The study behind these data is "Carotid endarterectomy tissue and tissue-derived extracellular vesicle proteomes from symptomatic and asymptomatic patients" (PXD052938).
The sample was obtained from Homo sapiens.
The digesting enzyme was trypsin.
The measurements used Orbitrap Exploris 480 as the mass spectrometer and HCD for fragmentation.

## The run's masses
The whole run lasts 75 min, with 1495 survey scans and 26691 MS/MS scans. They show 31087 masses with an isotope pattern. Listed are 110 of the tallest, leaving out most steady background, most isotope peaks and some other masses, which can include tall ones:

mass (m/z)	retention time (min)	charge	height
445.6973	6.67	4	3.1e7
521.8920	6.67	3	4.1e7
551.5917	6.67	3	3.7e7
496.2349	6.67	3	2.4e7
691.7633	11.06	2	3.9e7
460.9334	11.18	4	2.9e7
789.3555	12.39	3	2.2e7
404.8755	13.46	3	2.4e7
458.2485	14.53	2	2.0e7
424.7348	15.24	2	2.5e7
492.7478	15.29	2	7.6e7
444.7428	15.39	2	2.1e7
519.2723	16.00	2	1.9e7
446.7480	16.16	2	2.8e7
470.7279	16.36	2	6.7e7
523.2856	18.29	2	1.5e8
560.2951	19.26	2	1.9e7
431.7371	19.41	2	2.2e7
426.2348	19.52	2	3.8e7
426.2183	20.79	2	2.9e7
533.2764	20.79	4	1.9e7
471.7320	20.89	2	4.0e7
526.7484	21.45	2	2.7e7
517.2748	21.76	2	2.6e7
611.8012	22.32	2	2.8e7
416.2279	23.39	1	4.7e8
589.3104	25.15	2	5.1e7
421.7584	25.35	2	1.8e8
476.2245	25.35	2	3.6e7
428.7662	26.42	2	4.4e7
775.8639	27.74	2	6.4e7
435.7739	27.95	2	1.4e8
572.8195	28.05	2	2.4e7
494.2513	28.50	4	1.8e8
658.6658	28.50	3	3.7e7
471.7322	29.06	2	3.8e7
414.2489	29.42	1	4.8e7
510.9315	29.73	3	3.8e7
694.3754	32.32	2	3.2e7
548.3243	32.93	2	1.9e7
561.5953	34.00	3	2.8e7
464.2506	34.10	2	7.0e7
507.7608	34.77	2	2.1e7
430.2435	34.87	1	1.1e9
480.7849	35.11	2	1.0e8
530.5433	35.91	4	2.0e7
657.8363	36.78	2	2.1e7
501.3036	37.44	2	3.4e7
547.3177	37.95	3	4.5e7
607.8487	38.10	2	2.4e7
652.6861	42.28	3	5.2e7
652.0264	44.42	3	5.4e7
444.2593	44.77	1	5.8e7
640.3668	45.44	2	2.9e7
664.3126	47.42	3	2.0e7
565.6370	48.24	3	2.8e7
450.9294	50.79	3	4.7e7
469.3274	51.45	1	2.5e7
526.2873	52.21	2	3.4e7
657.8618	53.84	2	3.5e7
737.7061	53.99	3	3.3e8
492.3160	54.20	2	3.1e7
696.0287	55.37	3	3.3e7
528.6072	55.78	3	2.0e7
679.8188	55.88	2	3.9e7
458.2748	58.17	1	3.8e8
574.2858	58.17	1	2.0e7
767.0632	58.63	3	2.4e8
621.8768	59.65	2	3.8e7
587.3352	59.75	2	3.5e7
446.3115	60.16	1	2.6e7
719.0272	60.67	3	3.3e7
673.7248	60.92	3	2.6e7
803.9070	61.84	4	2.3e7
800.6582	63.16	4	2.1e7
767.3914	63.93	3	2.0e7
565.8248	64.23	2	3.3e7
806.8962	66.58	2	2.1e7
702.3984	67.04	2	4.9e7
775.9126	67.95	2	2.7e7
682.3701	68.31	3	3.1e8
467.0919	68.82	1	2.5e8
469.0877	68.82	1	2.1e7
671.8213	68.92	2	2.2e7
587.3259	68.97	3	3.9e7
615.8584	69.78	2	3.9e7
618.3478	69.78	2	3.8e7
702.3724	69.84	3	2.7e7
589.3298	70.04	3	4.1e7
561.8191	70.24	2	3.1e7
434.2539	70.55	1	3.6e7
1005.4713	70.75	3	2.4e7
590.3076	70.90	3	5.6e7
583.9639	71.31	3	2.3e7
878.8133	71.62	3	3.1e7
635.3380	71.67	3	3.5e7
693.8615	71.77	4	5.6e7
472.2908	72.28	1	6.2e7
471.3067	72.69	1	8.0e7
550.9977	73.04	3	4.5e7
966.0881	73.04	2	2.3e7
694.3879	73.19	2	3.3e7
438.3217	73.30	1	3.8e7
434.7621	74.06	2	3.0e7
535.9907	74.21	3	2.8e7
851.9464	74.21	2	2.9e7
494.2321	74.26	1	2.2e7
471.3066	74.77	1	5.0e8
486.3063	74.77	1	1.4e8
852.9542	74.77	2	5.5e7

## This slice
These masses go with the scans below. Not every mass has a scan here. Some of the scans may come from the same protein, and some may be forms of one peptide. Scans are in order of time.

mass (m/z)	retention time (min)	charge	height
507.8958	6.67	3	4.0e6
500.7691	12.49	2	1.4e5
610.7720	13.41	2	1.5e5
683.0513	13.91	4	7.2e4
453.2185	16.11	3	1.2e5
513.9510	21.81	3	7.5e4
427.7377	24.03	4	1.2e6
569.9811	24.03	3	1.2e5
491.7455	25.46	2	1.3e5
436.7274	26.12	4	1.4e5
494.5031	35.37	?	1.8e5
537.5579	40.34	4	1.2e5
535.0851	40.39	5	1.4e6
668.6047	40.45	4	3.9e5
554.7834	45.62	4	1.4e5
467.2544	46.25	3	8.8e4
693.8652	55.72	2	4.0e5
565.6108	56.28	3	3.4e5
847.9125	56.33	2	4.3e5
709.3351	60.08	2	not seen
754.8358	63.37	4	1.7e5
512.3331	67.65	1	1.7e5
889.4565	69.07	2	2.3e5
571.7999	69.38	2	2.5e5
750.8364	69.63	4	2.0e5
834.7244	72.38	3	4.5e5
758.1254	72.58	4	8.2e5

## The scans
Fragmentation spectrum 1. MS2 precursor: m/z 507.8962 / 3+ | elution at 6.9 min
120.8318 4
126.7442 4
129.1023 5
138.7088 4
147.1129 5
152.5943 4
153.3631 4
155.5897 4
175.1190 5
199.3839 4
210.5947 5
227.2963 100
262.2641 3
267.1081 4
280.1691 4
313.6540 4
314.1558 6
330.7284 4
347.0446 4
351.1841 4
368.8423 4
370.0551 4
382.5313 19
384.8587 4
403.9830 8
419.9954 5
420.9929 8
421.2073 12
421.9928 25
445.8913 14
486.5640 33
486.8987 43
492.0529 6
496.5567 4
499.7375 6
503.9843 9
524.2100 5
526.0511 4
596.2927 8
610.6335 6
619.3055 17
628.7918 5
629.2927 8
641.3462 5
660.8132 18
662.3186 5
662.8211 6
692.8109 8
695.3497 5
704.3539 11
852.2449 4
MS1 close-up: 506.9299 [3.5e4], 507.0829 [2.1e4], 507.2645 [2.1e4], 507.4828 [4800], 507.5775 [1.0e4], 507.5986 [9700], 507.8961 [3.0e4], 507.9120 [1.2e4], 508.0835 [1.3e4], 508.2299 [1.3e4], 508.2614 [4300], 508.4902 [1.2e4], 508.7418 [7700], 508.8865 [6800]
Explained peaks: 175.12: y1 +R; 280.17: y4++ +VRE; 499.74: y7++ +YM[Oxidation]E; 692.81: y10++ +EQE; 267.11: b2 +HE; 524.21: b4 +QE; 660.81: y10-CH4SO++; 486.56: parent-CH4SO+++; 486.90: parent-CH4SO+++ isotope
Candidate: HEQEYM[Oxidation]EVRER
Probability: 0.90
From: Transmembrane emp24 domain-containing protein 2 (TMED2, Q15363)

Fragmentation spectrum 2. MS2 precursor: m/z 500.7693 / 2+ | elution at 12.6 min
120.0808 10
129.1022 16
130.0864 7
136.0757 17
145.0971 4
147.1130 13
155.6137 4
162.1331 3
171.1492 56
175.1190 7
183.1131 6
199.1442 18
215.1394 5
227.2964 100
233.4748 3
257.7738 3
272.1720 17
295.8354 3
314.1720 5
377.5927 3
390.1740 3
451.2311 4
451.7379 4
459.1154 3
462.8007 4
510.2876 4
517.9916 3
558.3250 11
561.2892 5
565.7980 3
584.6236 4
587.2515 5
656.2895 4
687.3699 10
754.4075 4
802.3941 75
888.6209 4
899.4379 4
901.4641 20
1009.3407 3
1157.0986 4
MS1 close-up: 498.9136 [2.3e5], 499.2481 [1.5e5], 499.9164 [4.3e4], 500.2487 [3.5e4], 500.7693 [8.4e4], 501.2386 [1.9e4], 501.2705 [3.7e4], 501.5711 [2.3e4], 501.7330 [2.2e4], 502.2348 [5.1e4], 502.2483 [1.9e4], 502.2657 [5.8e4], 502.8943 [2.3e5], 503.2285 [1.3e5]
Explained peaks: 147.11: y1 +K; 558.33: y6; 687.37: y7 +E; 802.39: y8 +D; 901.46: y9 +V; 451.23: y9++; 199.14: b2 +VV; 314.17: b3 +D; 129.10: y1-H2O; 130.09: y1-NH3; 171.15: a2
Candidate: VVDEGPTGVK
Probability: 0.99
From: Monocarboxylate transporter 4 (SLC16A3, O15427)

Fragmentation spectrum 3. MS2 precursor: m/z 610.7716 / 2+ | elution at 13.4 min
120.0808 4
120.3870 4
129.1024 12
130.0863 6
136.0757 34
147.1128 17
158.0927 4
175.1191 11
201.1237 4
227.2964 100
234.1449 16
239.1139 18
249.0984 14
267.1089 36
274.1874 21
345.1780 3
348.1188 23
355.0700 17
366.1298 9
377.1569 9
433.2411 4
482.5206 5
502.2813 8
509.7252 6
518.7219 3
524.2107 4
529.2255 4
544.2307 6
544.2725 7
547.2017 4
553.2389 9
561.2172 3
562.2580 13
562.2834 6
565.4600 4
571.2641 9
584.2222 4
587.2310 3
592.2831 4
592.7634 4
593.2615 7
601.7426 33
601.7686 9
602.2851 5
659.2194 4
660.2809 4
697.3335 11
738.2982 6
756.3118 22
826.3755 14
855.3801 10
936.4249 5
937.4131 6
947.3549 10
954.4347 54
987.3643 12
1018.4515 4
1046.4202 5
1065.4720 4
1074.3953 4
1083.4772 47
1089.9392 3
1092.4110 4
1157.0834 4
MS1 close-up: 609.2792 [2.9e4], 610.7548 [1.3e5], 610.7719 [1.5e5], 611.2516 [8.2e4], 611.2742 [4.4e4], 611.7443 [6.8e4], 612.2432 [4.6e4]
Against scan 1, the neutral mass is about 301.14 Da lighter. Shared peaks include that scan's b2, b4 and y1.
Explained peaks: 175.12: y1 +R; 274.19: y2 +V; 697.33: y5 +YME; 826.38: y6 +E; 954.43: y7 +Q; 1083.48: y8 +E; 267.11: b2 +HE; 524.21: b4 +QE; 947.35: b7 +YME; 1046.42: b8 +V; 158.09: y1-NH3; 936.42: y7-H2O; 937.41: y7-NH3; 1065.47: y8-H2O; 249.10: b2-H2O; 377.16: b3-H2O; 239.11: a2; 601.77: parent-H2O++; 136.08: immonium Y
Candidate: HEQEYMEVR
Probability: 0.99
From: Transmembrane emp24 domain-containing protein 2 (TMED2, Q15363)

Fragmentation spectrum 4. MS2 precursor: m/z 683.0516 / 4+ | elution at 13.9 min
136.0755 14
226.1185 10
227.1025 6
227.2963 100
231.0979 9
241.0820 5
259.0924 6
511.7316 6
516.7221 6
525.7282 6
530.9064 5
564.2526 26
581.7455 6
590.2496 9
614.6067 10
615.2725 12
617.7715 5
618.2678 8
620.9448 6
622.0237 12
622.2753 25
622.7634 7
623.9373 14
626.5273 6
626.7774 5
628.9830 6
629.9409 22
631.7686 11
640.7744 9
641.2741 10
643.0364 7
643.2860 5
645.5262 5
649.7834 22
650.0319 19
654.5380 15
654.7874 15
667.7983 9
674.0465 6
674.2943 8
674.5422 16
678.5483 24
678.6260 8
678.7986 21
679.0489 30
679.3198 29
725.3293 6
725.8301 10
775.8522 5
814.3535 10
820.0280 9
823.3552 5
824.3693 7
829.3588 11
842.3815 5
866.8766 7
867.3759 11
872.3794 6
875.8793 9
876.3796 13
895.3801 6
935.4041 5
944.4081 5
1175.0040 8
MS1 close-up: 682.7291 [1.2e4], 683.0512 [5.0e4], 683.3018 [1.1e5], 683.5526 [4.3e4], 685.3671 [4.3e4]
Explained peaks: 679.32: y6; 842.38: y7 +Y; 725.33: y13++; 775.85: y14++ +T; 824.37: y22+++; 259.09: b2 +EE; 525.73: b9++; 590.25: b10++ +E; 640.77: b11++ +T; 875.88: b16++; 944.41: b17++ +H; 629.94: b17+++; 1175.00: b21++; 829.36: b22+++ +H; 226.12: y2-H2O; 227.10: y2-NH3; 564.25: y5-H2O; 617.77: y11-NH3++; 667.80: y12-H2O++; 241.08: b2-H2O; 895.38: b8-H2O; 516.72: b9-H2O++; 631.77: b11-H2O++; 866.88: b16-H2O++; 935.40: b17-H2O++; 231.10: a2; 678.55: parent-H2O++++; 678.80: parent-NH3++++; 136.08: immonium Y; 641.27: b11++ isotope; 679.05: parent-NH3++++ isotope; 867.38: b16-H2O++ isotope; 876.38: b16++ isotope
Candidate: EEDSHTTLHETPTTGNHYPSNHQP
Probability: 0.90
From: Phospholipid phosphatase 1 (PLPP1, O14494)

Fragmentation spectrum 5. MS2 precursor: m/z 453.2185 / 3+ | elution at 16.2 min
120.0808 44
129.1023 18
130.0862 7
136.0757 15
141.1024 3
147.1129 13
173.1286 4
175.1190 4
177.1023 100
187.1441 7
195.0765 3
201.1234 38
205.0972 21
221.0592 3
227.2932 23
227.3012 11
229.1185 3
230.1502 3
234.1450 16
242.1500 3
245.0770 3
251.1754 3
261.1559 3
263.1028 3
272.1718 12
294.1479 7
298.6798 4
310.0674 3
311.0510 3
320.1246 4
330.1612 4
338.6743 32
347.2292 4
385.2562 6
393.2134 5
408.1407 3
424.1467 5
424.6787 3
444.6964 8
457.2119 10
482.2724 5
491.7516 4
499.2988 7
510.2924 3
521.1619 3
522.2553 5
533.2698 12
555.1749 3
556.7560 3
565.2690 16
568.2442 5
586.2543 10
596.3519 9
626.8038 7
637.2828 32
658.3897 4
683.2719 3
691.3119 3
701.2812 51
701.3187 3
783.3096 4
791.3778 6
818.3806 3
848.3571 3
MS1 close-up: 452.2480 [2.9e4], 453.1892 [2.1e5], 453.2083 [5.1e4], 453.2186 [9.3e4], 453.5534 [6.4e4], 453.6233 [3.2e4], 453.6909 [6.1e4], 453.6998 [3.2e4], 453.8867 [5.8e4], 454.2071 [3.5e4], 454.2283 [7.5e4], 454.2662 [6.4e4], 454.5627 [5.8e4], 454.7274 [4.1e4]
Explained peaks: 147.11: y1 +K; 234.15: y2 +S; 347.23: y3 +I; 510.29: y4 +Y; 491.75: y8++; 565.27: y9++ +M[Oxidation]; 229.12: b2 +DI; 848.36: b7; 424.68: b7++; 129.10: y1-H2O; 130.09: y1-NH3; 533.27: y9-CH4SO++; 556.76: y9-NH3++; 201.12: a2; 136.08: immonium Y
Candidate: DIM[Oxidation]RDSNYISK
Probability: 0.99
From: Platelet-derived growth factor receptor beta (PDGFRB, P09619)
Another precursor seems to contribute: GFDEYM[Oxidation]K, 2+, precursor 453.19. Ions: 205.10: b2; 294.15: y2; 320.12: b3; 457.21: y3; 586.25: y4; 701.28: y5

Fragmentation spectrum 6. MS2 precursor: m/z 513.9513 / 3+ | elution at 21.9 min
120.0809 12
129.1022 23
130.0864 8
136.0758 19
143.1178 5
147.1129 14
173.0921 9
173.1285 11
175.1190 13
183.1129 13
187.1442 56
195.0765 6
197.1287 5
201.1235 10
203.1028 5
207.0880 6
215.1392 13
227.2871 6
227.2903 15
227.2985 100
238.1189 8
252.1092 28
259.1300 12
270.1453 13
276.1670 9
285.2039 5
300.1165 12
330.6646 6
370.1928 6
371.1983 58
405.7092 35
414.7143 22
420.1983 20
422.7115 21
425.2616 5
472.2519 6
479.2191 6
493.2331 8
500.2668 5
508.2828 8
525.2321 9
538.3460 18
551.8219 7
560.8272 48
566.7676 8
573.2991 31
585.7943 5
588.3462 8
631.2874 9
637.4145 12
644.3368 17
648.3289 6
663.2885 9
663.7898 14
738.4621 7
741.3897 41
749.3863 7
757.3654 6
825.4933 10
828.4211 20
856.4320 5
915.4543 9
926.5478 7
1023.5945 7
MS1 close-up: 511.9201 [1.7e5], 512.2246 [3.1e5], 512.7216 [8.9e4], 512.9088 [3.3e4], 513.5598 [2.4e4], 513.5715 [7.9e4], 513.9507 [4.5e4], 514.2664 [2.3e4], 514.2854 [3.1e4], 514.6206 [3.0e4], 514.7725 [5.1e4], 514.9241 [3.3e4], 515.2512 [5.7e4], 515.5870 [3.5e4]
Explained peaks: 175.12: y1 +R; 425.26: y3 +HI; 538.35: y4 +I; 637.41: y5 +V; 738.46: y6 +T; 825.49: y7 +S; 926.55: y8 +T; 1023.59: y9 +P; 560.83: y10++ +P; 252.11: b2 +HN; 420.20: b4 +PA; 259.13: b5++ +P; 551.82: y10-H2O++
Candidate: HNPAPPTSTVIHIR
Probability: 0.99
From: Interferon-induced transmembrane protein 3 (IFITM3, Q01628) (or a close relative)

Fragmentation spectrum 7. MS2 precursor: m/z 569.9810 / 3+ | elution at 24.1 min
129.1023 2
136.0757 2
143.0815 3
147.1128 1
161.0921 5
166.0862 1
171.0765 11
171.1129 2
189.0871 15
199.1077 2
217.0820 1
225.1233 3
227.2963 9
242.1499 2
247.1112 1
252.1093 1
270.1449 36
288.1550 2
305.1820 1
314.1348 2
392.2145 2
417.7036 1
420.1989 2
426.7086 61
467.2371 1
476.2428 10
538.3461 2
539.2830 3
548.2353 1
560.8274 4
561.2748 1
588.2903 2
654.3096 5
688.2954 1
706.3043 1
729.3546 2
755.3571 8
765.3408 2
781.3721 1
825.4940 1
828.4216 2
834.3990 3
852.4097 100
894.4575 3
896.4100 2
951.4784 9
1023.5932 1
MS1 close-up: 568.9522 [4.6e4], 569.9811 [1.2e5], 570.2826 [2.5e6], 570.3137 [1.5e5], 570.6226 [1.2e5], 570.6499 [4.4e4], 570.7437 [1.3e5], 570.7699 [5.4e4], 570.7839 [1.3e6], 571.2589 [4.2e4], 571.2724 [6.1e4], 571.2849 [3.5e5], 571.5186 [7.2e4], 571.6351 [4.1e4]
Compared with scan 6, the neutral mass is about 168.09 Da heavier. Shared peaks include scan 6's y4, y7, y9 and y10++. Shifted by that mass: that scan's b2 to 420.20 (b4 here), b4 to 588.29 (b6 here).
Explained peaks: 538.35: y4; 825.49: y7 +STV; 1023.59: y9 +PT; 560.83: y10++ +P; 420.20: b4; 588.29: b6 +PA
Candidate: APHNPAPPTSTVIHIR
Probability: 0.85
From: Interferon-induced transmembrane protein 3 (IFITM3, Q01628)

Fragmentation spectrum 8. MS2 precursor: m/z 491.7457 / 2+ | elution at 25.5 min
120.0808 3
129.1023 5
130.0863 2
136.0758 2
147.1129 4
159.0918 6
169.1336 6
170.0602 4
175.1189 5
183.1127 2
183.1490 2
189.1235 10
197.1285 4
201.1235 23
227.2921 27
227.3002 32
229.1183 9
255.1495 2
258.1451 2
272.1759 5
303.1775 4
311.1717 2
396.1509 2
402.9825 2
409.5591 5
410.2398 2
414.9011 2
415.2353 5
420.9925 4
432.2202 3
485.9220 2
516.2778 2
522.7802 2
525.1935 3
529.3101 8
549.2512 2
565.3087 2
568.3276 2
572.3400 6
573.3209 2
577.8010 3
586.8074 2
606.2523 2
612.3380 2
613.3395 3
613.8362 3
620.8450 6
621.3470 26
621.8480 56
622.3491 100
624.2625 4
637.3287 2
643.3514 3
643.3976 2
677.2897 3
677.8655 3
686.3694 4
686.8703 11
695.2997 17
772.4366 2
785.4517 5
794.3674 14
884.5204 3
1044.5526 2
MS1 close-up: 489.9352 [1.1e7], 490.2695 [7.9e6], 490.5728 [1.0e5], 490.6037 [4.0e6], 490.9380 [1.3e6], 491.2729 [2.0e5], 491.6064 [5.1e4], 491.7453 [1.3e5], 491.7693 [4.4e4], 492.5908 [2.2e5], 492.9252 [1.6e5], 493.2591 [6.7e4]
Explained peaks: 189.12: y2 +LG; 396.15: b3 +EEH; 525.19: b4 +E; 624.26: b5 +V; 695.30: b6 +A; 794.37: b7 +V; 606.25: b5-H2O; 677.29: b6-H2O
Candidate: EEHEVAVLG
Probability: 0.75
From: Interferon-induced transmembrane protein 3 (IFITM3, Q01628) (or a close relative), if the peptide is right

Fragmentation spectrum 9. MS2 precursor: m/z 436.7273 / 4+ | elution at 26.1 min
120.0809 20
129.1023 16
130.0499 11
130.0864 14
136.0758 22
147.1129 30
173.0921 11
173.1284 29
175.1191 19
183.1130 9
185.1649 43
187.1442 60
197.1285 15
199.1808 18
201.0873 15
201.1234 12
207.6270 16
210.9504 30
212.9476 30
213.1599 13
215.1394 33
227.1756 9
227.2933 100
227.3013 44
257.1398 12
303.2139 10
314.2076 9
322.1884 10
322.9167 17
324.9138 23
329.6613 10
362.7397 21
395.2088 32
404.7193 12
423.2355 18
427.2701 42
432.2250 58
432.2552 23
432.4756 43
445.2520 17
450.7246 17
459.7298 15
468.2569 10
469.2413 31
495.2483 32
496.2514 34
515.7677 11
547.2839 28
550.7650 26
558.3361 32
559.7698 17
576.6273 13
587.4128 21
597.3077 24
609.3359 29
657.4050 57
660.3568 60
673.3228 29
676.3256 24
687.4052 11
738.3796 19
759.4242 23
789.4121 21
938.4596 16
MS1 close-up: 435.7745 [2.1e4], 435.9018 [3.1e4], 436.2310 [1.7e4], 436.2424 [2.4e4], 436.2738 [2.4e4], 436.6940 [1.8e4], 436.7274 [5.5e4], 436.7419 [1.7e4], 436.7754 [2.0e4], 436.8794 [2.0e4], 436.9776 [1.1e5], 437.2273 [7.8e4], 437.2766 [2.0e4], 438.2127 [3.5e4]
Explained peaks: 147.11: y1 +K; 303.21: y2 +R; 432.26: y3 +E; 547.28: y4 +D; 676.33: y5 +E; 789.41: y6 +L; 395.21: y6++; 459.73: y7++ +E; 495.25: y8++ +A; 559.77: y9++ +E; 257.14: b4++; 129.10: y1-H2O; 130.09: y1-NH3; 207.63: y3-H2O++; 329.66: y5-H2O++; 450.72: y7-H2O++; 550.77: y9-H2O++; 496.25: b4-NH3; 609.34: b5-NH3; 738.38: b6-NH3; 404.72: b7-H2O++; 938.46: b8-NH3; 469.24: b8-H2O++; 432.23: parent-H2O++++; 432.48: parent-H2O++++ isotope
Candidate: QVRELEAELEDERK
Probability: 0.99
From: Myosin-10 (MYH10, P35580)

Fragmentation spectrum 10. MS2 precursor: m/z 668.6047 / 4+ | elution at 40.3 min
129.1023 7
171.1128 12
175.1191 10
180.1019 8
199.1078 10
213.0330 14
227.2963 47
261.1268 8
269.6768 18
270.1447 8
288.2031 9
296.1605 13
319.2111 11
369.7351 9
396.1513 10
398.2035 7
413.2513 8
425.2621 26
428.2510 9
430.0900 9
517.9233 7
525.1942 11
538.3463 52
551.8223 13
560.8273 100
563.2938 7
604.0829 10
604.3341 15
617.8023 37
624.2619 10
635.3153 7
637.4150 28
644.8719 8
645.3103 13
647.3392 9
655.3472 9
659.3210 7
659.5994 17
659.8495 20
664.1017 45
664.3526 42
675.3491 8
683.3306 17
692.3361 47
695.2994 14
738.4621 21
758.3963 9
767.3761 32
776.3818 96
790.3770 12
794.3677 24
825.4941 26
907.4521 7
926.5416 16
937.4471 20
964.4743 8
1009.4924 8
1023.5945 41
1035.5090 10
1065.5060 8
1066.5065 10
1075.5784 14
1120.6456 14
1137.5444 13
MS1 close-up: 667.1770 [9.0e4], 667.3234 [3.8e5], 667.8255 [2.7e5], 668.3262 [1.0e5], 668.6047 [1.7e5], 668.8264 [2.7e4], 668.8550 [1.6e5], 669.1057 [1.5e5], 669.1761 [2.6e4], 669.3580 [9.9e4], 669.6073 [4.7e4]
Against scan 7, this peptide measures about 963.47 Da heavier. The peaks in common include that scan's y4, y7, y9 and y10++.
Explained peaks: 175.12: y1 +R; 288.20: y2 +I; 425.26: y3 +H; 538.35: y4 +I; 269.68: y4++; 637.42: y5 +V; 319.21: y5++; 738.46: y6 +T; 369.74: y6++; 825.49: y7 +S; 413.25: y7++; 926.54: y8 +T; 1023.59: y9 +P; 1120.65: y10 +P; 560.83: y10++; 644.87: y12++ +PA; 604.08: y23++++; 396.15: b3 +EEH; 525.19: b4 +E; 624.26: b5 +V; 695.30: b6 +A; 794.37: b7 +V; 907.45: b8 +L; 964.47: b9 +G; 1035.51: b10 +A; 635.32: b12++ +PH; 692.34: b13++ +N; 776.38: b15++ +PA; 517.92: b15+++; 551.82: y10-H2O++; 683.33: b13-H2O++; 767.38: b15-H2O++; 1009.49: b20-NH3++; 664.10: parent-H2O++++; 664.35: parent-NH3++++; 171.11: VA internal; 199.11: PT internal; 296.16: PPT internal; 604.33: y23++++ isotope
Candidate: EEHEVAVLGAPHNPAPPTSTVIHIR
Probability: 0.99
From: Interferon-induced transmembrane protein 3 (IFITM3, Q01628)

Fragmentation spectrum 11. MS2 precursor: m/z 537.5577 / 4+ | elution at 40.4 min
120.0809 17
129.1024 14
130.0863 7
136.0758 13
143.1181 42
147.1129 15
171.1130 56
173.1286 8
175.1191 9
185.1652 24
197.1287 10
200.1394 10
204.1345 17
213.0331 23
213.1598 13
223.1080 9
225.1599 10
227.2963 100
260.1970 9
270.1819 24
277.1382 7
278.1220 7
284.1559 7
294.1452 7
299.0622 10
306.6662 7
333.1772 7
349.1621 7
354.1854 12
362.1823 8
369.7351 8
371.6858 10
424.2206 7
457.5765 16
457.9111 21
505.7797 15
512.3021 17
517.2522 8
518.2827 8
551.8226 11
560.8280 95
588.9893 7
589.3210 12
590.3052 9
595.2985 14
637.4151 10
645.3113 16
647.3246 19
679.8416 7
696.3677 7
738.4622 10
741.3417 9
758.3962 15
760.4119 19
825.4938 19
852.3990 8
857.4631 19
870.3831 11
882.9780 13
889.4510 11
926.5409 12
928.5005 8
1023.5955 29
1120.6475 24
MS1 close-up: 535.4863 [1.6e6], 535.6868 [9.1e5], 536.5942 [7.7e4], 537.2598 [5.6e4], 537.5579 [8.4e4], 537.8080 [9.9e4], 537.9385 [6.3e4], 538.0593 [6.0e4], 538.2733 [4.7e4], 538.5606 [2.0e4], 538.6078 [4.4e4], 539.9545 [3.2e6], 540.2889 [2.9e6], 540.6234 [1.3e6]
Against scan 7, the neutral mass is about 439.28 Da heavier. Recurring here: scan 7's y7, y9 and y10++.
Explained peaks: 175.12: y1 +R; 637.42: y5; 738.46: y6 +T; 369.74: y6++; 825.49: y7 +S; 926.54: y8 +T; 1023.60: y9 +P; 512.30: y9++; 1120.65: y10 +P; 560.83: y10++; 882.98: y17++; 588.99: y17+++; 171.11: b2 +VA; 270.18: b3 +V; 551.82: y10-H2O++; 505.78: b11-NH3++; 143.12: a2; 349.16: PHN internal; 517.25: PHNPA internal; 589.32: y17+++ isotope
Candidate: VAVLGAPHNPAPPTSTVIHIR
Probability: 0.99
From: Interferon-induced transmembrane protein 3 (IFITM3, Q01628)

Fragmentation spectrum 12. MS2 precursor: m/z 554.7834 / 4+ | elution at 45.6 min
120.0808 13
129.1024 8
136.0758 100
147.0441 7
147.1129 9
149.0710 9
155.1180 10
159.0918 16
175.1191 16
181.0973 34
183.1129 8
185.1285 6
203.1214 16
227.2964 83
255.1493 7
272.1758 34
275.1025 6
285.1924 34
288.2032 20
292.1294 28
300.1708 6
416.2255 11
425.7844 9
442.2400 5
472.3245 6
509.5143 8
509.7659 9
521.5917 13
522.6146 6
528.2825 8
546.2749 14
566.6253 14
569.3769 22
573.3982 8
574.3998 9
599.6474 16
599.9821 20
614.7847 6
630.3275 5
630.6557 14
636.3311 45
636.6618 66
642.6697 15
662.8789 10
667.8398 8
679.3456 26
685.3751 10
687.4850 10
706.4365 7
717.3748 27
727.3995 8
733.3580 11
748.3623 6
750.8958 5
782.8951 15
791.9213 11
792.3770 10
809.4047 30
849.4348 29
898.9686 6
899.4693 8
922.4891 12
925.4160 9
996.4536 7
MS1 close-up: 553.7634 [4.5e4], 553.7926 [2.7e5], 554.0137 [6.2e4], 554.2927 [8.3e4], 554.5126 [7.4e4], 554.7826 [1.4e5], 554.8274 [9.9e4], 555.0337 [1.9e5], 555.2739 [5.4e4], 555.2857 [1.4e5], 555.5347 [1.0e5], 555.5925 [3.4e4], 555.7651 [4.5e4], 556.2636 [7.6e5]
Explained peaks: 175.12: y1 +R; 288.20: y2 +L; 472.32: y4 +AI; 569.38: y5 +P; 285.19: y5++; 706.44: y6 +H; 662.88: y11++; 727.40: y12++ +E; 791.92: y13++ +E; 528.28: y13+++; 849.43: y14++ +D; 566.63: y14+++; 898.97: y15++ +V; 599.65: y15+++; 292.13: b2 +YQ; 275.10: b2-NH3; 120.08: immonium F; 136.08: immonium Y; 599.98: y15+++ isotope; 899.47: y15++ isotope
Candidate: YQQVDEEFLRSDHPAILR
Probability: 0.99
From: Platelet-derived growth factor receptor beta (PDGFRB, P09619)

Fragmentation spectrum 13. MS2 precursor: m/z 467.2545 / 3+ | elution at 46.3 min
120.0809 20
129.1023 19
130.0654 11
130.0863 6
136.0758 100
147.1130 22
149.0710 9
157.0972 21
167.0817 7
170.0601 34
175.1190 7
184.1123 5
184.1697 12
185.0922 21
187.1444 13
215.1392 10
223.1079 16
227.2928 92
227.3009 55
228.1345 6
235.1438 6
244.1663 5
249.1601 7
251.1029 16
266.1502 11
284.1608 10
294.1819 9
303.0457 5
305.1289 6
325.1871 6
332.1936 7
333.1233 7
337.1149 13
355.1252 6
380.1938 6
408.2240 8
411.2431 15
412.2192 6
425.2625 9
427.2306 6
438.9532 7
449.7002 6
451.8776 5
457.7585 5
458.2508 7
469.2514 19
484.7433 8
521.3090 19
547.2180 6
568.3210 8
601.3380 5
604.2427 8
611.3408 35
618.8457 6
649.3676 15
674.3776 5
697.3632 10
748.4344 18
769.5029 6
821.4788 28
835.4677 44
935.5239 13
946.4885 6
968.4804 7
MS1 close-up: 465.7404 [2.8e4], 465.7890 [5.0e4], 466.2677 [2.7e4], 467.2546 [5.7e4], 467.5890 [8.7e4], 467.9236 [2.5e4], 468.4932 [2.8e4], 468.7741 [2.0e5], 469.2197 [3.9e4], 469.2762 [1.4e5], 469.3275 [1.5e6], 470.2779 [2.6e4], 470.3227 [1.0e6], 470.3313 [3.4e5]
Explained peaks: 175.12: y1 +R; 425.26: y3 +HI; 611.34: y4 +W; 821.48: y6 +PL; 411.24: y6++; 935.52: y7 +N; 618.85: y10++ +STI; 251.10: b2 +YS; 223.11: a2; 325.19: INP internal; 136.08: immonium Y
Candidate: YSTINPLWHIR
Probability: 0.99
From: Glycosyltransferase 8 domain-containing protein 2 (GLT8D2, Q9H1C3)

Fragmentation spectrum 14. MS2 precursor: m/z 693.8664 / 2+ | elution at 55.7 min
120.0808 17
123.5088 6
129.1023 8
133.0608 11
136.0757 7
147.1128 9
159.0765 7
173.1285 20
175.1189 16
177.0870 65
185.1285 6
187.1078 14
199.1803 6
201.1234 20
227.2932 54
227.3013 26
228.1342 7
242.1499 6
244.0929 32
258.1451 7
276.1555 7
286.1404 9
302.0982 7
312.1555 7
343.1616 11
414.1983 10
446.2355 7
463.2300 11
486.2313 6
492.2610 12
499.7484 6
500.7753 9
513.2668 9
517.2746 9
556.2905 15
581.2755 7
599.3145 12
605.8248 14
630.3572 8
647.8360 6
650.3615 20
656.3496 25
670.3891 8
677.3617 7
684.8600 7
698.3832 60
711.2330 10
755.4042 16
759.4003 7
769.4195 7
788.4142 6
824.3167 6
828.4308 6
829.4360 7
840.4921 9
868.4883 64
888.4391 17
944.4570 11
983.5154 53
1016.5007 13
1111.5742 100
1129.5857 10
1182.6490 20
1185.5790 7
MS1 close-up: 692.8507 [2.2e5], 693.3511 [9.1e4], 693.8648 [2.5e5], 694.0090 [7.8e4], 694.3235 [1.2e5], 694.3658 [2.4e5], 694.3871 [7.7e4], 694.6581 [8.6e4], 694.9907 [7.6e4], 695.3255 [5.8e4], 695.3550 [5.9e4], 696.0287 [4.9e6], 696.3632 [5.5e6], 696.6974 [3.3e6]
Explained peaks: 177.09: y2 +TG; 276.16: y3 +V; 788.41: y8; 486.23: b4; 599.31: b5 +I; 698.38: b6 +V; 755.40: b7 +G; 868.49: b8 +L; 983.52: b9 +D; 492.26: b9++; 1111.57: b10 +Q; 556.29: b10++; 605.82: b11++ +V; 656.35: b12++ +T; 159.08: y2-H2O; 258.15: y3-H2O; 647.84: b12-NH3++; 187.11: a2; 670.39: a6; 840.49: a8; 684.86: parent-H2O++; 173.13: VT-CO internal; 201.12: VT internal; 228.13: QV internal; 244.09: DQ internal; 286.14: GLD internal; 343.16: DQV internal; 414.20: GLDQ internal
Candidate: DVDRIVGLDQVTG
Probability: 0.99
From: Myosin-10 (MYH10, P35580)

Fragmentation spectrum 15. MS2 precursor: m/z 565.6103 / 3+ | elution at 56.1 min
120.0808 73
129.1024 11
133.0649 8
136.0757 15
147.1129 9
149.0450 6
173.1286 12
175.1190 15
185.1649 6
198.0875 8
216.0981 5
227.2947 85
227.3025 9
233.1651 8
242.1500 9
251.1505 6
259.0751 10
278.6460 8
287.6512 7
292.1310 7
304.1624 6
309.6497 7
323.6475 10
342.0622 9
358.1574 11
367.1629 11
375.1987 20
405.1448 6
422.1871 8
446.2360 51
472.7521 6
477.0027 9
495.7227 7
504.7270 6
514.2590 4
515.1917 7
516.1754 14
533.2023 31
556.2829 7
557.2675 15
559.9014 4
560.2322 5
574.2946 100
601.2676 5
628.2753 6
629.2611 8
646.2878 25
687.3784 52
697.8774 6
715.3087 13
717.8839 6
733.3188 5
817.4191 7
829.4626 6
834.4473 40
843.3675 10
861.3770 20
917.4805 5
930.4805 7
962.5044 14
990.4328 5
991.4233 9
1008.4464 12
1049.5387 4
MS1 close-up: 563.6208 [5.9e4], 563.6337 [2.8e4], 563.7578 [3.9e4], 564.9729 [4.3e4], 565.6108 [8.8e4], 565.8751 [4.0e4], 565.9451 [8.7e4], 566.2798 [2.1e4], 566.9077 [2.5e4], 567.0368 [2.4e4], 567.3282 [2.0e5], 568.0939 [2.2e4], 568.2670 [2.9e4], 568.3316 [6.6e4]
Explained peaks: 175.12: y1 +R; 304.16: y2 +E; 375.20: y3 +A; 446.24: y4 +A; 574.29: y5 +Q; 287.65: y5++; 687.38: y6 +L; 834.45: y7 +F; 962.50: y8 +Q; 1049.54: y9 +S; 405.14: b3 +QM[Oxidation]E; 533.20: b4 +Q; 646.29: b5 +I; 733.32: b6 +S; 861.38: b7 +Q; 1008.45: b8 +F; 556.28: y5-H2O; 557.27: y5-NH3; 278.65: y5-H2O++; 817.42: y7-NH3; 472.75: y8-H2O++; 259.08: b2-NH3; 515.19: b4-H2O; 516.18: b4-NH3; 628.28: b5-H2O; 629.26: b5-NH3; 715.31: b6-H2O; 843.37: b7-H2O; 990.43: b8-H2O; 991.42: b8-NH3; 198.09: SQ-H2O internal; 216.10: SQ internal; 242.15: QI internal; 120.08: immonium F
Candidate: QM[Oxidation]EQISQFLQAAER
Probability: 0.99
From: Transgelin-2 (TAGLN2, P37802)

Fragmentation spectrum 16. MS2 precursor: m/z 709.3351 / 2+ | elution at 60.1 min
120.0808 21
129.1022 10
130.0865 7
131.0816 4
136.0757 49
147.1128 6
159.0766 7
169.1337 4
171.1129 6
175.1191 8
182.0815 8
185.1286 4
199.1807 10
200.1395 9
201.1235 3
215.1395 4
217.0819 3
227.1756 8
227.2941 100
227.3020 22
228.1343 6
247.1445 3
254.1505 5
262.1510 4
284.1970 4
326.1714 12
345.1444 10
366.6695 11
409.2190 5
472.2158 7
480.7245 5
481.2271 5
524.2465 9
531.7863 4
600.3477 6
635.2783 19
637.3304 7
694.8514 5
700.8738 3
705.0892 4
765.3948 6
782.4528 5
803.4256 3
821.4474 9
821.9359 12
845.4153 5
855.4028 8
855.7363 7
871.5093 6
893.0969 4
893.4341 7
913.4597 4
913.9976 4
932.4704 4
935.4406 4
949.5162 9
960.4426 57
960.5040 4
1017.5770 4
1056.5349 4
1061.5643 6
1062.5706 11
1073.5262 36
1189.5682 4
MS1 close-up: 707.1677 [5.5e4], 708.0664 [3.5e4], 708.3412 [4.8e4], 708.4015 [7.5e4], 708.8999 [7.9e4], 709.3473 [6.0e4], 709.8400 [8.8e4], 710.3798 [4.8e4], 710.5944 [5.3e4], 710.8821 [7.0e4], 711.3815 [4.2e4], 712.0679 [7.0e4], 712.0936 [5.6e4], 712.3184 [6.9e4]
Explained peaks: 182.08: y1 +Y; 345.14: y2 +Y; 472.22: b4; 635.28: b5 +Y; 366.67: b6++ +P; 845.42: b7 +I; 960.44: b8 +D; 480.72: b8++; 1073.53: b9 +L; 326.17: PID internal; 136.08: immonium Y; 481.23: b8++ isotope
Candidate: RAEDYPIDLYY
Probability: 0.99
From: Integrin beta-1 (ITGB1, P05556)

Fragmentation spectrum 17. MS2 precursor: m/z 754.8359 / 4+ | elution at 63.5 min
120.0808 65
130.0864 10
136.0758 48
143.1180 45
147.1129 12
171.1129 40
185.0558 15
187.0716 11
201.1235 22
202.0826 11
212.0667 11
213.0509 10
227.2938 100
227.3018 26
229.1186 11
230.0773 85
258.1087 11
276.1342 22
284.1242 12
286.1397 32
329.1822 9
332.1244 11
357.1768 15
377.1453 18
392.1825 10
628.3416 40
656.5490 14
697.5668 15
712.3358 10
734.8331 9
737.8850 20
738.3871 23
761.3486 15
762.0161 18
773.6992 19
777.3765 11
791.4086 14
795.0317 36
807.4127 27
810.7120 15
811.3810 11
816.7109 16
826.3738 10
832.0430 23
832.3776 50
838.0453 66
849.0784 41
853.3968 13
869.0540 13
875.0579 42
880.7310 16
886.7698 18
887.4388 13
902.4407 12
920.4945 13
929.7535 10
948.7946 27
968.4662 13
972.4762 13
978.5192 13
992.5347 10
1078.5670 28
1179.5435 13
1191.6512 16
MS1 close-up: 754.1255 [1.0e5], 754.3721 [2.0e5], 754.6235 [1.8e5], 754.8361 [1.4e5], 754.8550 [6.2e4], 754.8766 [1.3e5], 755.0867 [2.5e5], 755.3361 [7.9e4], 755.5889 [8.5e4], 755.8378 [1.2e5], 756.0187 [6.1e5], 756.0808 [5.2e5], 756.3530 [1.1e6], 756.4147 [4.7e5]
Explained peaks: 147.11: y1 +K; 777.38: y13++; 902.44: y15++ +HI; 712.34: y18+++ +EAM; 761.35: y19+++ +M[Oxidation]; 795.03: y20+++ +T; 838.05: y21+++ +E; 880.73: y22+++ +Q; 929.75: y23+++ +F; 697.57: y23++++; 230.08: b2 +DN; 377.15: b3 +F; 130.09: y1-NH3; 212.07: b2-H2O; 213.05: b2-NH3; 202.08: a2; 332.12: EAM internal; 120.08: immonium F
Candidate: DNFQETM[Oxidation]EAMHIMGFSHEEILSM[Dioxidation]LK
Probability: 0.10
Other possibilities: DNFQETMEAMHIM[Dioxidation]GFSHEEILSM[Oxidation]LK (0.10); DNFQETM[Oxidation]EAMHIM[Dioxidation]GFSHEEILSMLK (0.10); DNFQETMEAM[Oxidation]HIM[Dioxidation]GFSHEEILSMLK (0.05)
From: Myosin-10 (MYH10, P35580), if the peptide is right

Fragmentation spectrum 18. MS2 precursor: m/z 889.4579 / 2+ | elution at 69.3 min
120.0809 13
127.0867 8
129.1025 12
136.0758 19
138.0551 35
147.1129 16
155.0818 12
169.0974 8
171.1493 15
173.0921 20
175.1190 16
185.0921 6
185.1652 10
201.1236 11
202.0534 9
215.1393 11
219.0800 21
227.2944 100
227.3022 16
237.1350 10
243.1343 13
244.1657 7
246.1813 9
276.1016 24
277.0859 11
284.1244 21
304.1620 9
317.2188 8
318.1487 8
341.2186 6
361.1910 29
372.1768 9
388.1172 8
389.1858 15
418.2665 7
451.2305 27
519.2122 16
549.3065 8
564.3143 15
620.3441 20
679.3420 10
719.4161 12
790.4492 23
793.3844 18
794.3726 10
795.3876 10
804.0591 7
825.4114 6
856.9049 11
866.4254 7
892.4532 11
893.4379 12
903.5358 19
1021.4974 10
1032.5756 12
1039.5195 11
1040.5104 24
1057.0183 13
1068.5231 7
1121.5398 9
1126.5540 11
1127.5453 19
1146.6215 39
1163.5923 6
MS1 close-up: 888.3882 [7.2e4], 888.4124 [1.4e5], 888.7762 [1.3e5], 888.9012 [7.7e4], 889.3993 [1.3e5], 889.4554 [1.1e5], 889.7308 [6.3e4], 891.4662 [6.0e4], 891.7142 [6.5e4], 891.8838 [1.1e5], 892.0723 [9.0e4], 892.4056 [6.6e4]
Explained peaks: 147.11: y1 +K; 246.18: y2 +V; 317.22: y3 +A; 418.27: y4 +T; 549.31: y5 +M; 620.34: y6 +A; 719.42: y7 +V; 790.45: y8 +A; 903.54: y9 +L; 1032.58: y10 +E; 1146.62: y11 +N; 243.13: b2 +LE; 372.18: b3 +E; 519.21: b4 +M[Oxidation]; 129.10: y1-H2O; 215.14: a2
Candidate: LEEM[Oxidation]INELAVAMTAVK
Probability: 0.99
From: Transmembrane emp24 domain-containing protein 2 (TMED2, Q15363)

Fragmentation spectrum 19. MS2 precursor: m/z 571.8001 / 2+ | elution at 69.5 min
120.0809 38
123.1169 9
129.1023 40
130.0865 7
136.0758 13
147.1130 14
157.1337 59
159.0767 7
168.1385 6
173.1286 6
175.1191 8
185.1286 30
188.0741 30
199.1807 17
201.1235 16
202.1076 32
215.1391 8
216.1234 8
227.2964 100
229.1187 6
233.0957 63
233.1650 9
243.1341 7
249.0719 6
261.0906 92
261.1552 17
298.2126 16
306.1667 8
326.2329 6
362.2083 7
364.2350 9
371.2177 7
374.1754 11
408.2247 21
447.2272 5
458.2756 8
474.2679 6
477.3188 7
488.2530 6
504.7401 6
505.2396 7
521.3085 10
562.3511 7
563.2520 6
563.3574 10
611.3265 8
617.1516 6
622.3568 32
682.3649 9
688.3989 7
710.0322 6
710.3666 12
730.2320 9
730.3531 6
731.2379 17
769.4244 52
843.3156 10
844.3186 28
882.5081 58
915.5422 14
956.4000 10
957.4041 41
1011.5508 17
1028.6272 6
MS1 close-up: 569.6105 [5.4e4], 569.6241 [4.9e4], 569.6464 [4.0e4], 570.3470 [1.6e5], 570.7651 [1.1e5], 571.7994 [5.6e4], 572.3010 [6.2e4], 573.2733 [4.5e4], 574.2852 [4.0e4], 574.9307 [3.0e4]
Explained peaks: 147.11: y1 +K; 261.16: y2 +N; 408.22: y3 +F; 521.31: y4 +L; 622.36: y5 +T; 769.42: y6 +F; 882.51: y7 +I; 1011.55: y8 +E; 261.09: b2 +ME; 374.18: b3 +I; 129.10: y1-H2O; 130.09: y1-NH3; 233.10: a2; 362.21: IFT internal; 120.08: immonium F
Candidate: MEIFTLFNK
Probability: 0.99
From: Raftlin (RFTN1, Q14699)

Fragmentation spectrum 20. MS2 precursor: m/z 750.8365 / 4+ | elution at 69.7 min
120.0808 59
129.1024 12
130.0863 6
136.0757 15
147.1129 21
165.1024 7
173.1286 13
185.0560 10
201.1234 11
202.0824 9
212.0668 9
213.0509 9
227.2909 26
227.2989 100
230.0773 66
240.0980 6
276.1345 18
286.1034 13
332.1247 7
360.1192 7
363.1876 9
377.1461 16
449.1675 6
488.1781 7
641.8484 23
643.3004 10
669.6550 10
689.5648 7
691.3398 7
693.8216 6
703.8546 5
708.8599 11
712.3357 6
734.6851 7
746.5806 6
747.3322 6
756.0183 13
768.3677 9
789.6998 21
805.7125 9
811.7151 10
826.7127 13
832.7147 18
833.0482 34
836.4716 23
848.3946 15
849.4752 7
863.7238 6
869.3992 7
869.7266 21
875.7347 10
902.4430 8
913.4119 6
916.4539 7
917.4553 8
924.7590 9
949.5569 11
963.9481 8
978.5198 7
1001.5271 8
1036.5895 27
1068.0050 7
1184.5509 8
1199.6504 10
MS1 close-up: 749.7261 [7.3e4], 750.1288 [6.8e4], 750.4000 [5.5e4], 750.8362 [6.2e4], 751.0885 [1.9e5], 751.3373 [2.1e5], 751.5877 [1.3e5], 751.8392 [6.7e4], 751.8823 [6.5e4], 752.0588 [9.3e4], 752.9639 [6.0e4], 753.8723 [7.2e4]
Explained peaks: 147.11: y1 +K; 849.48: y7; 978.52: y8 +E; 703.85: y12++; 902.44: y15++ +HIM[Oxidation]; 1068.01: y18++ +EAM; 712.34: y18+++; 756.02: y19+++ +M; 789.70: y20+++ +T; 832.71: y21+++ +E; 230.08: b2 +DN; 377.15: b3 +F; 129.10: y1-H2O; 130.09: y1-NH3; 768.37: y13-H2O++; 212.07: b2-H2O; 213.05: b2-NH3; 360.12: b3-NH3; 488.18: b4-NH3; 202.08: a2; 746.58: parent-NH3++++; 120.08: immonium F; 833.05: y21+++ isotope
Candidate: DNFQETMEAMHIM[Oxidation]GFSHEEILSM[Oxidation]LK
Probability: 0.80
Other possibilities: DNFQETMEAM[Oxidation]HIMGFSHEEILSM[Oxidation]LK (0.10)
From: Myosin-10 (MYH10, P35580)

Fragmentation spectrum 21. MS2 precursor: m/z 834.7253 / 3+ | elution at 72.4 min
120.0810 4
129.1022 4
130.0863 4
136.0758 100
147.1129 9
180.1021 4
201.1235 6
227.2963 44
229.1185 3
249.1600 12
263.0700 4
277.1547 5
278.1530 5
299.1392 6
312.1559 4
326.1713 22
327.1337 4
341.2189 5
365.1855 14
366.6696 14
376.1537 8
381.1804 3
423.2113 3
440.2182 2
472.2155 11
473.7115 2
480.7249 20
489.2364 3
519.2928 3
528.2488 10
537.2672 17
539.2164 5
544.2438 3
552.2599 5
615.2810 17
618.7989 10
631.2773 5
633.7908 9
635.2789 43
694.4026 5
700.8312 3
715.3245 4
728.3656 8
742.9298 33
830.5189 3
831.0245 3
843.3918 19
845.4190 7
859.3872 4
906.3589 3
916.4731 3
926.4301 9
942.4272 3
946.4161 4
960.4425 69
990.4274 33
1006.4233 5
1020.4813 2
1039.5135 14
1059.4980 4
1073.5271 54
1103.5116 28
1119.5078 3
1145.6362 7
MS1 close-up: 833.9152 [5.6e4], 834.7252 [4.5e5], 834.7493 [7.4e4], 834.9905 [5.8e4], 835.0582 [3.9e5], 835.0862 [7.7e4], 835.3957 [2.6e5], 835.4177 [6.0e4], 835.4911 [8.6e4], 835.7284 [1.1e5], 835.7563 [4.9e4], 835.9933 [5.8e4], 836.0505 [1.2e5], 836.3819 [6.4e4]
Relative to scan 16, this peptide measures about 1084.50 Da heavier. Shared peaks include that scan's b4, b5, b6++, b7, b8, b8++ and b9.
Explained peaks: 147.11: y1 +K; 278.15: y2 +M; 365.19: y3 +S; 528.25: y4 +Y; 615.28: y5 +S; 728.37: y6 +L; 843.39: y7 +D; 990.43: y8 +M[Oxidation]; 1103.51: y9 +L; 552.26: y9++; 633.79: y10++ +Y; 715.32: y11++ +Y; 472.22: b4; 635.28: b5 +Y; 366.67: b6++ +P; 845.42: b7 +I; 423.21: b7++; 960.44: b8 +D; 480.72: b8++; 1073.53: b9 +L; 537.27: b9++; 618.80: b10++ +Y; 129.10: y1-H2O; 130.09: y1-NH3; 299.14: y5-H2O++; 926.43: y8-CH4SO; 1039.51: y9-CH4SO; 942.43: b8-H2O; 201.12: LS internal; 229.12: ID internal; 249.16: LY-CO internal; 263.07: M[Oxidation]D internal; 277.15: LY internal; 326.17: PID internal; 327.13: YY internal; 376.15: DYP internal; 440.22: LYY internal; 489.24: DYPI internal; 539.22: YLM[Oxidation]D internal; 136.08: immonium Y
Candidate: RAEDYPIDLYYLM[Oxidation]DLSYSMK
Probability: 0.99
From: Integrin beta-1 (ITGB1, P05556)

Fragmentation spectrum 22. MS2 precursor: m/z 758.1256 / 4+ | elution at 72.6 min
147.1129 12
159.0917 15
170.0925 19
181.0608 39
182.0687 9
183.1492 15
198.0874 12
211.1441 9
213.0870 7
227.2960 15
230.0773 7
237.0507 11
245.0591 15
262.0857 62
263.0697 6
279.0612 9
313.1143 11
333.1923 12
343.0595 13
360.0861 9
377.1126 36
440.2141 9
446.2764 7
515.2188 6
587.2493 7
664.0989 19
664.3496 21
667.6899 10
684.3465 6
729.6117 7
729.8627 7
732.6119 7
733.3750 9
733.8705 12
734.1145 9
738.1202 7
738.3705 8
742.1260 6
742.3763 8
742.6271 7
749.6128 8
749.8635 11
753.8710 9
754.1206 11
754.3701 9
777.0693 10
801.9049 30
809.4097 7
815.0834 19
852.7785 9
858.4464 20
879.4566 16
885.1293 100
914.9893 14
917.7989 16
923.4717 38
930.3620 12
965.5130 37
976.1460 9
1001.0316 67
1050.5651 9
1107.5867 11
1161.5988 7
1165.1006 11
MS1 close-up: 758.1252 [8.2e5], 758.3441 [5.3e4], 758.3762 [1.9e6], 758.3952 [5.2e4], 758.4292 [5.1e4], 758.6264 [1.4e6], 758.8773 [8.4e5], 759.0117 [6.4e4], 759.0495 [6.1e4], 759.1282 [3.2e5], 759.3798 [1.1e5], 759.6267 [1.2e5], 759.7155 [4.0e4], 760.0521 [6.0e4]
Explained peaks: 147.11: y1 +K; 333.19: y2 +W; 446.28: y3 +L; 733.38: y12++; 801.90: y13++ +H; 858.45: y14++ +L; 914.99: y15++ +L; 965.51: y16++ +T; 1001.03: y17++ +A; 667.69: y17+++; 1050.57: y18++ +V; 1107.59: y19++ +N; 1165.10: y20++ +D; 777.07: y20+++; 815.08: y21+++ +N; 852.78: y22+++ +L; 885.13: y23+++ +P; 664.10: y23++++; 923.47: y24+++ +D; 729.61: y25++++ +M[Oxidation]; 262.09: b2 +NM[Oxidation]; 377.11: b3 +D; 587.25: b5 +PL; 930.36: b8 +NDN; 198.09: b2-CH4SO; 245.06: b2-NH3; 313.11: b3-CH4SO; 360.09: b3-NH3; 742.13: parent-CH4SO++++; 753.87: parent-NH3++++; 183.15: PL-CO internal; 211.14: PL internal; 213.09: DP internal; 230.08: ND internal; 263.07: M[Oxidation]D internal; 440.21: DPLN internal; 159.09: immonium W; 664.35: y23++++ isotope; 729.86: y25++++ isotope; 733.87: y12++ isotope; 742.38: parent-CH4SO++++ isotope; 742.63: parent-CH4SO++++ 2nd isotope; 754.12: parent-NH3++++ isotope; 754.37: parent-NH3++++ 2nd isotope
Candidate: NM[Oxidation]DPLNDNVATLLHQSSDRFVAELWK
Probability: 0.99
From: Myosin-10 (MYH10, P35580)

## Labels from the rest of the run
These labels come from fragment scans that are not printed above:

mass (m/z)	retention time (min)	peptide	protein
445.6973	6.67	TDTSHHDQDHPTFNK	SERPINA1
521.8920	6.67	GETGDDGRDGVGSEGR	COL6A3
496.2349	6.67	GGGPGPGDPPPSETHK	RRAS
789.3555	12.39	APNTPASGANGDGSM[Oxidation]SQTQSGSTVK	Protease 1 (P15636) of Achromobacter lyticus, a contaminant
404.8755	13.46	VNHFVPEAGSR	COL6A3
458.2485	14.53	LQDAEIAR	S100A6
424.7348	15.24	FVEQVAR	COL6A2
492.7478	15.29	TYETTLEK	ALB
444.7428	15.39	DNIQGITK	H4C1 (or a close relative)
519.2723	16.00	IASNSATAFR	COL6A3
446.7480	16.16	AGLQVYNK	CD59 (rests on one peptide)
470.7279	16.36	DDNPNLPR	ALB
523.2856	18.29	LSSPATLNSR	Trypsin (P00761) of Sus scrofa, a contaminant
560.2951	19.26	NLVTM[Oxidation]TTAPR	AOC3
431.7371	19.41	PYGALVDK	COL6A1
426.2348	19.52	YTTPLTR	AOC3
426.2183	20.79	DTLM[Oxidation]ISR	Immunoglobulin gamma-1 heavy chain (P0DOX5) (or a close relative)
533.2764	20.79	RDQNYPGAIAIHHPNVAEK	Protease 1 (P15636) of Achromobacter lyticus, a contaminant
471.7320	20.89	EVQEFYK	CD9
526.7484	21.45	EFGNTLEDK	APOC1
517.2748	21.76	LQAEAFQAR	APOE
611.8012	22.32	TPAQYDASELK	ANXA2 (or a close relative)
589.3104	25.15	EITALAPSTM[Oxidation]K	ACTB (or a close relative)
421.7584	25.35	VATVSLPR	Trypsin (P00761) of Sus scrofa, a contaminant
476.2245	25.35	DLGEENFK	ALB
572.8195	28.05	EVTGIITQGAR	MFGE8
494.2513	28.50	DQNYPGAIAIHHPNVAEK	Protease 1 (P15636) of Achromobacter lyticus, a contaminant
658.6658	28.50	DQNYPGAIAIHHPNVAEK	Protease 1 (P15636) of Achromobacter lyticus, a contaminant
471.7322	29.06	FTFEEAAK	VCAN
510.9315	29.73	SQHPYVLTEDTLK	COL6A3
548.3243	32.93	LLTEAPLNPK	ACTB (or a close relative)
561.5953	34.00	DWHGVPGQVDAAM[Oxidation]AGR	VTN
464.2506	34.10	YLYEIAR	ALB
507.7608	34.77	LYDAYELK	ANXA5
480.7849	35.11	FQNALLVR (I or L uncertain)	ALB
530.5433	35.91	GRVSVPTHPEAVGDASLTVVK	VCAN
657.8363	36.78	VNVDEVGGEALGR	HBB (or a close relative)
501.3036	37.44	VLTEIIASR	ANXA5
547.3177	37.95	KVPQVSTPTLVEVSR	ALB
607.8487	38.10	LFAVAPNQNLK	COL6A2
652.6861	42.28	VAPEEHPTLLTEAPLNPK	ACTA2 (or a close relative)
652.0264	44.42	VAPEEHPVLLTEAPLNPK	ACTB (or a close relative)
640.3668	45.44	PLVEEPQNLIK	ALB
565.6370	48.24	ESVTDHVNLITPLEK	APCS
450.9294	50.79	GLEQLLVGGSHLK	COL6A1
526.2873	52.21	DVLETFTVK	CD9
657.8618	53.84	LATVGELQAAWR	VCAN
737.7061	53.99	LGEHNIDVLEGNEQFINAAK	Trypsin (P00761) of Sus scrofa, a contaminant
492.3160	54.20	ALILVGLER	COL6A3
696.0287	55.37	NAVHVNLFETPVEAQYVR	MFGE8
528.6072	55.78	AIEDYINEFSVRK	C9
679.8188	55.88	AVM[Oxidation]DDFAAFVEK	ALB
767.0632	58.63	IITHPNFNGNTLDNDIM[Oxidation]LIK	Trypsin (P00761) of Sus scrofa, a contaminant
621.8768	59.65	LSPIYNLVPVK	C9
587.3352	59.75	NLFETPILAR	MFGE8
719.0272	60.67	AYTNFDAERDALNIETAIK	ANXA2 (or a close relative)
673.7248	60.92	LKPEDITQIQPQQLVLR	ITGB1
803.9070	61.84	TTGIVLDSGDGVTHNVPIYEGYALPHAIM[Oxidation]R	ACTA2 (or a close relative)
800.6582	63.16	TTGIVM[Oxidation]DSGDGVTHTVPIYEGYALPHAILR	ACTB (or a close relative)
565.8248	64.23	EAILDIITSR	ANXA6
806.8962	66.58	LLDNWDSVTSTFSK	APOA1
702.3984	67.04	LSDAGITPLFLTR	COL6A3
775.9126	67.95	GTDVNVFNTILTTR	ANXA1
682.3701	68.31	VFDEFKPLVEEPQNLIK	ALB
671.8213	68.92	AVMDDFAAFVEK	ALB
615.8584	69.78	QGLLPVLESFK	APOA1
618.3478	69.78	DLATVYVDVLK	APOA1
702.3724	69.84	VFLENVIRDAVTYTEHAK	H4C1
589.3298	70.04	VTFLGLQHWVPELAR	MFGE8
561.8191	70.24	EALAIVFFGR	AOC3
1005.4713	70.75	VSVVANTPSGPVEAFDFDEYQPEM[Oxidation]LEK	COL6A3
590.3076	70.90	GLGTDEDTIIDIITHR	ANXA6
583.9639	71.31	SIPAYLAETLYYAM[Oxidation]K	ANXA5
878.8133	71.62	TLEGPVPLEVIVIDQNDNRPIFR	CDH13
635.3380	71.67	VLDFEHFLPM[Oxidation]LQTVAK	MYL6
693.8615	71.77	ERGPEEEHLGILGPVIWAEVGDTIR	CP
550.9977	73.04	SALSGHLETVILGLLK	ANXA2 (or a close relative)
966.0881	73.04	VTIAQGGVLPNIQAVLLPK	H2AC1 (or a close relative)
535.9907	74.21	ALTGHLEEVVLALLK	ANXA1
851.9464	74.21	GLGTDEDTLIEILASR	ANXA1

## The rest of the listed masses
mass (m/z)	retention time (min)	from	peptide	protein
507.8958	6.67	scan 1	HEQEYM[Oxidation]EVRER	TMED2
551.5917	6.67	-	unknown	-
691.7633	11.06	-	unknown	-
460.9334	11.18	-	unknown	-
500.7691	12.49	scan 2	VVDEGPTGVK	SLC16A3
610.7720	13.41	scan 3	HEQEYMEVR	TMED2
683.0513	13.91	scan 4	EEDSHTTLHETPTTGNHYPSNHQP	PLPP1
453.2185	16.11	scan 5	DIM[Oxidation]RDSNYISK	PDGFRB
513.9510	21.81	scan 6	HNPAPPTSTVIHIR	IFITM3 (or a close relative)
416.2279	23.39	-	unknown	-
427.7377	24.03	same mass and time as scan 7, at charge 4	APHNPAPPTSTVIHIR	IFITM3
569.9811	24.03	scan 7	APHNPAPPTSTVIHIR	IFITM3
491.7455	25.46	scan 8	EEHEVAVLG (uncertain)	IFITM3 (or a close relative), if the peptide is right
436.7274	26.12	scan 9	QVRELEAELEDERK	MYH10
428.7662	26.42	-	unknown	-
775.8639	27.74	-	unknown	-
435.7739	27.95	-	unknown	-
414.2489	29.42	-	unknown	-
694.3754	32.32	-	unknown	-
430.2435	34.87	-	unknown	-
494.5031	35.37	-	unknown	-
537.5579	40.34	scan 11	VAVLGAPHNPAPPTSTVIHIR	IFITM3
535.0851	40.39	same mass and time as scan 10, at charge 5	EEHEVAVLGAPHNPAPPTSTVIHIR	IFITM3
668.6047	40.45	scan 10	EEHEVAVLGAPHNPAPPTSTVIHIR	IFITM3
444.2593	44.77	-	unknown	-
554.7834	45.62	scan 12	YQQVDEEFLRSDHPAILR	PDGFRB
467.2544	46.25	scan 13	YSTINPLWHIR	GLT8D2
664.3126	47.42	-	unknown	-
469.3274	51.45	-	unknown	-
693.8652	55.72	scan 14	DVDRIVGLDQVTG	MYH10
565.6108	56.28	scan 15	QM[Oxidation]EQISQFLQAAER	TAGLN2
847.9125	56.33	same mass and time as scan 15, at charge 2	QM[Oxidation]EQISQFLQAAER	TAGLN2
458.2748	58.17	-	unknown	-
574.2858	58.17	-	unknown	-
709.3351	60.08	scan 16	RAEDYPIDLYY	ITGB1
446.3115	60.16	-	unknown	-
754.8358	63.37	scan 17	DNFQETM[Oxidation]EAMHIMGFSHEEILSM[Dioxidation]LK (only a guess)	MYH10, if the peptide is right
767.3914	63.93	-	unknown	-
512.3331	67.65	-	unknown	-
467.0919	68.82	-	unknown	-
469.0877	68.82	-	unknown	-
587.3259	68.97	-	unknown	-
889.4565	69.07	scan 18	LEEM[Oxidation]INELAVAMTAVK	TMED2
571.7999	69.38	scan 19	MEIFTLFNK	RFTN1
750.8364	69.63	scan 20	DNFQETMEAMHIM[Oxidation]GFSHEEILSM[Oxidation]LK (site uncertain)	MYH10
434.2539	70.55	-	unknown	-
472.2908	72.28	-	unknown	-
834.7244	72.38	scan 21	RAEDYPIDLYYLM[Oxidation]DLSYSMK	ITGB1
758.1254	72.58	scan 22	NM[Oxidation]DPLNDNVATLLHQSSDRFVAELWK	MYH10
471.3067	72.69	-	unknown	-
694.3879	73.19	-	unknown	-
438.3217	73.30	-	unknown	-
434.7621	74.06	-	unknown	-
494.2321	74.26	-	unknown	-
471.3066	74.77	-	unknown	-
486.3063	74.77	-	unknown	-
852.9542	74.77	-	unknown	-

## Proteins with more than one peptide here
- Scans 1, 3 and 18: 3 peptides of Transmembrane emp24 domain-containing protein 2 (TMED2, Q15363). These scans cover residues 130-156 of its 201 residues.
- Scans 5 and 12: 2 peptides of Platelet-derived growth factor receptor beta (PDGFRB, P09619). These scans cover residues 850-860 and 970-987 of its 1106 residues.
- Scans 6, 7, 10 and 11: 4 peptides of Interferon-induced transmembrane protein 3 (IFITM3, Q01628). These scans cover residues 25-49 of its 133 residues. 1 of the peptides could also come from a close relative. Scan 8 may belong here too.
- Scans 9, 14, 20 and 22: 4 peptides of Myosin-10 (MYH10, P35580). These scans cover residues 324-348, 595-633 and 1597-1610 of its 1976 residues. Scan 17 may belong here too.
- Scans 16 and 21: 2 peptides of Integrin beta-1 (ITGB1, P05556). These scans cover residues 137-156 of its 798 residues.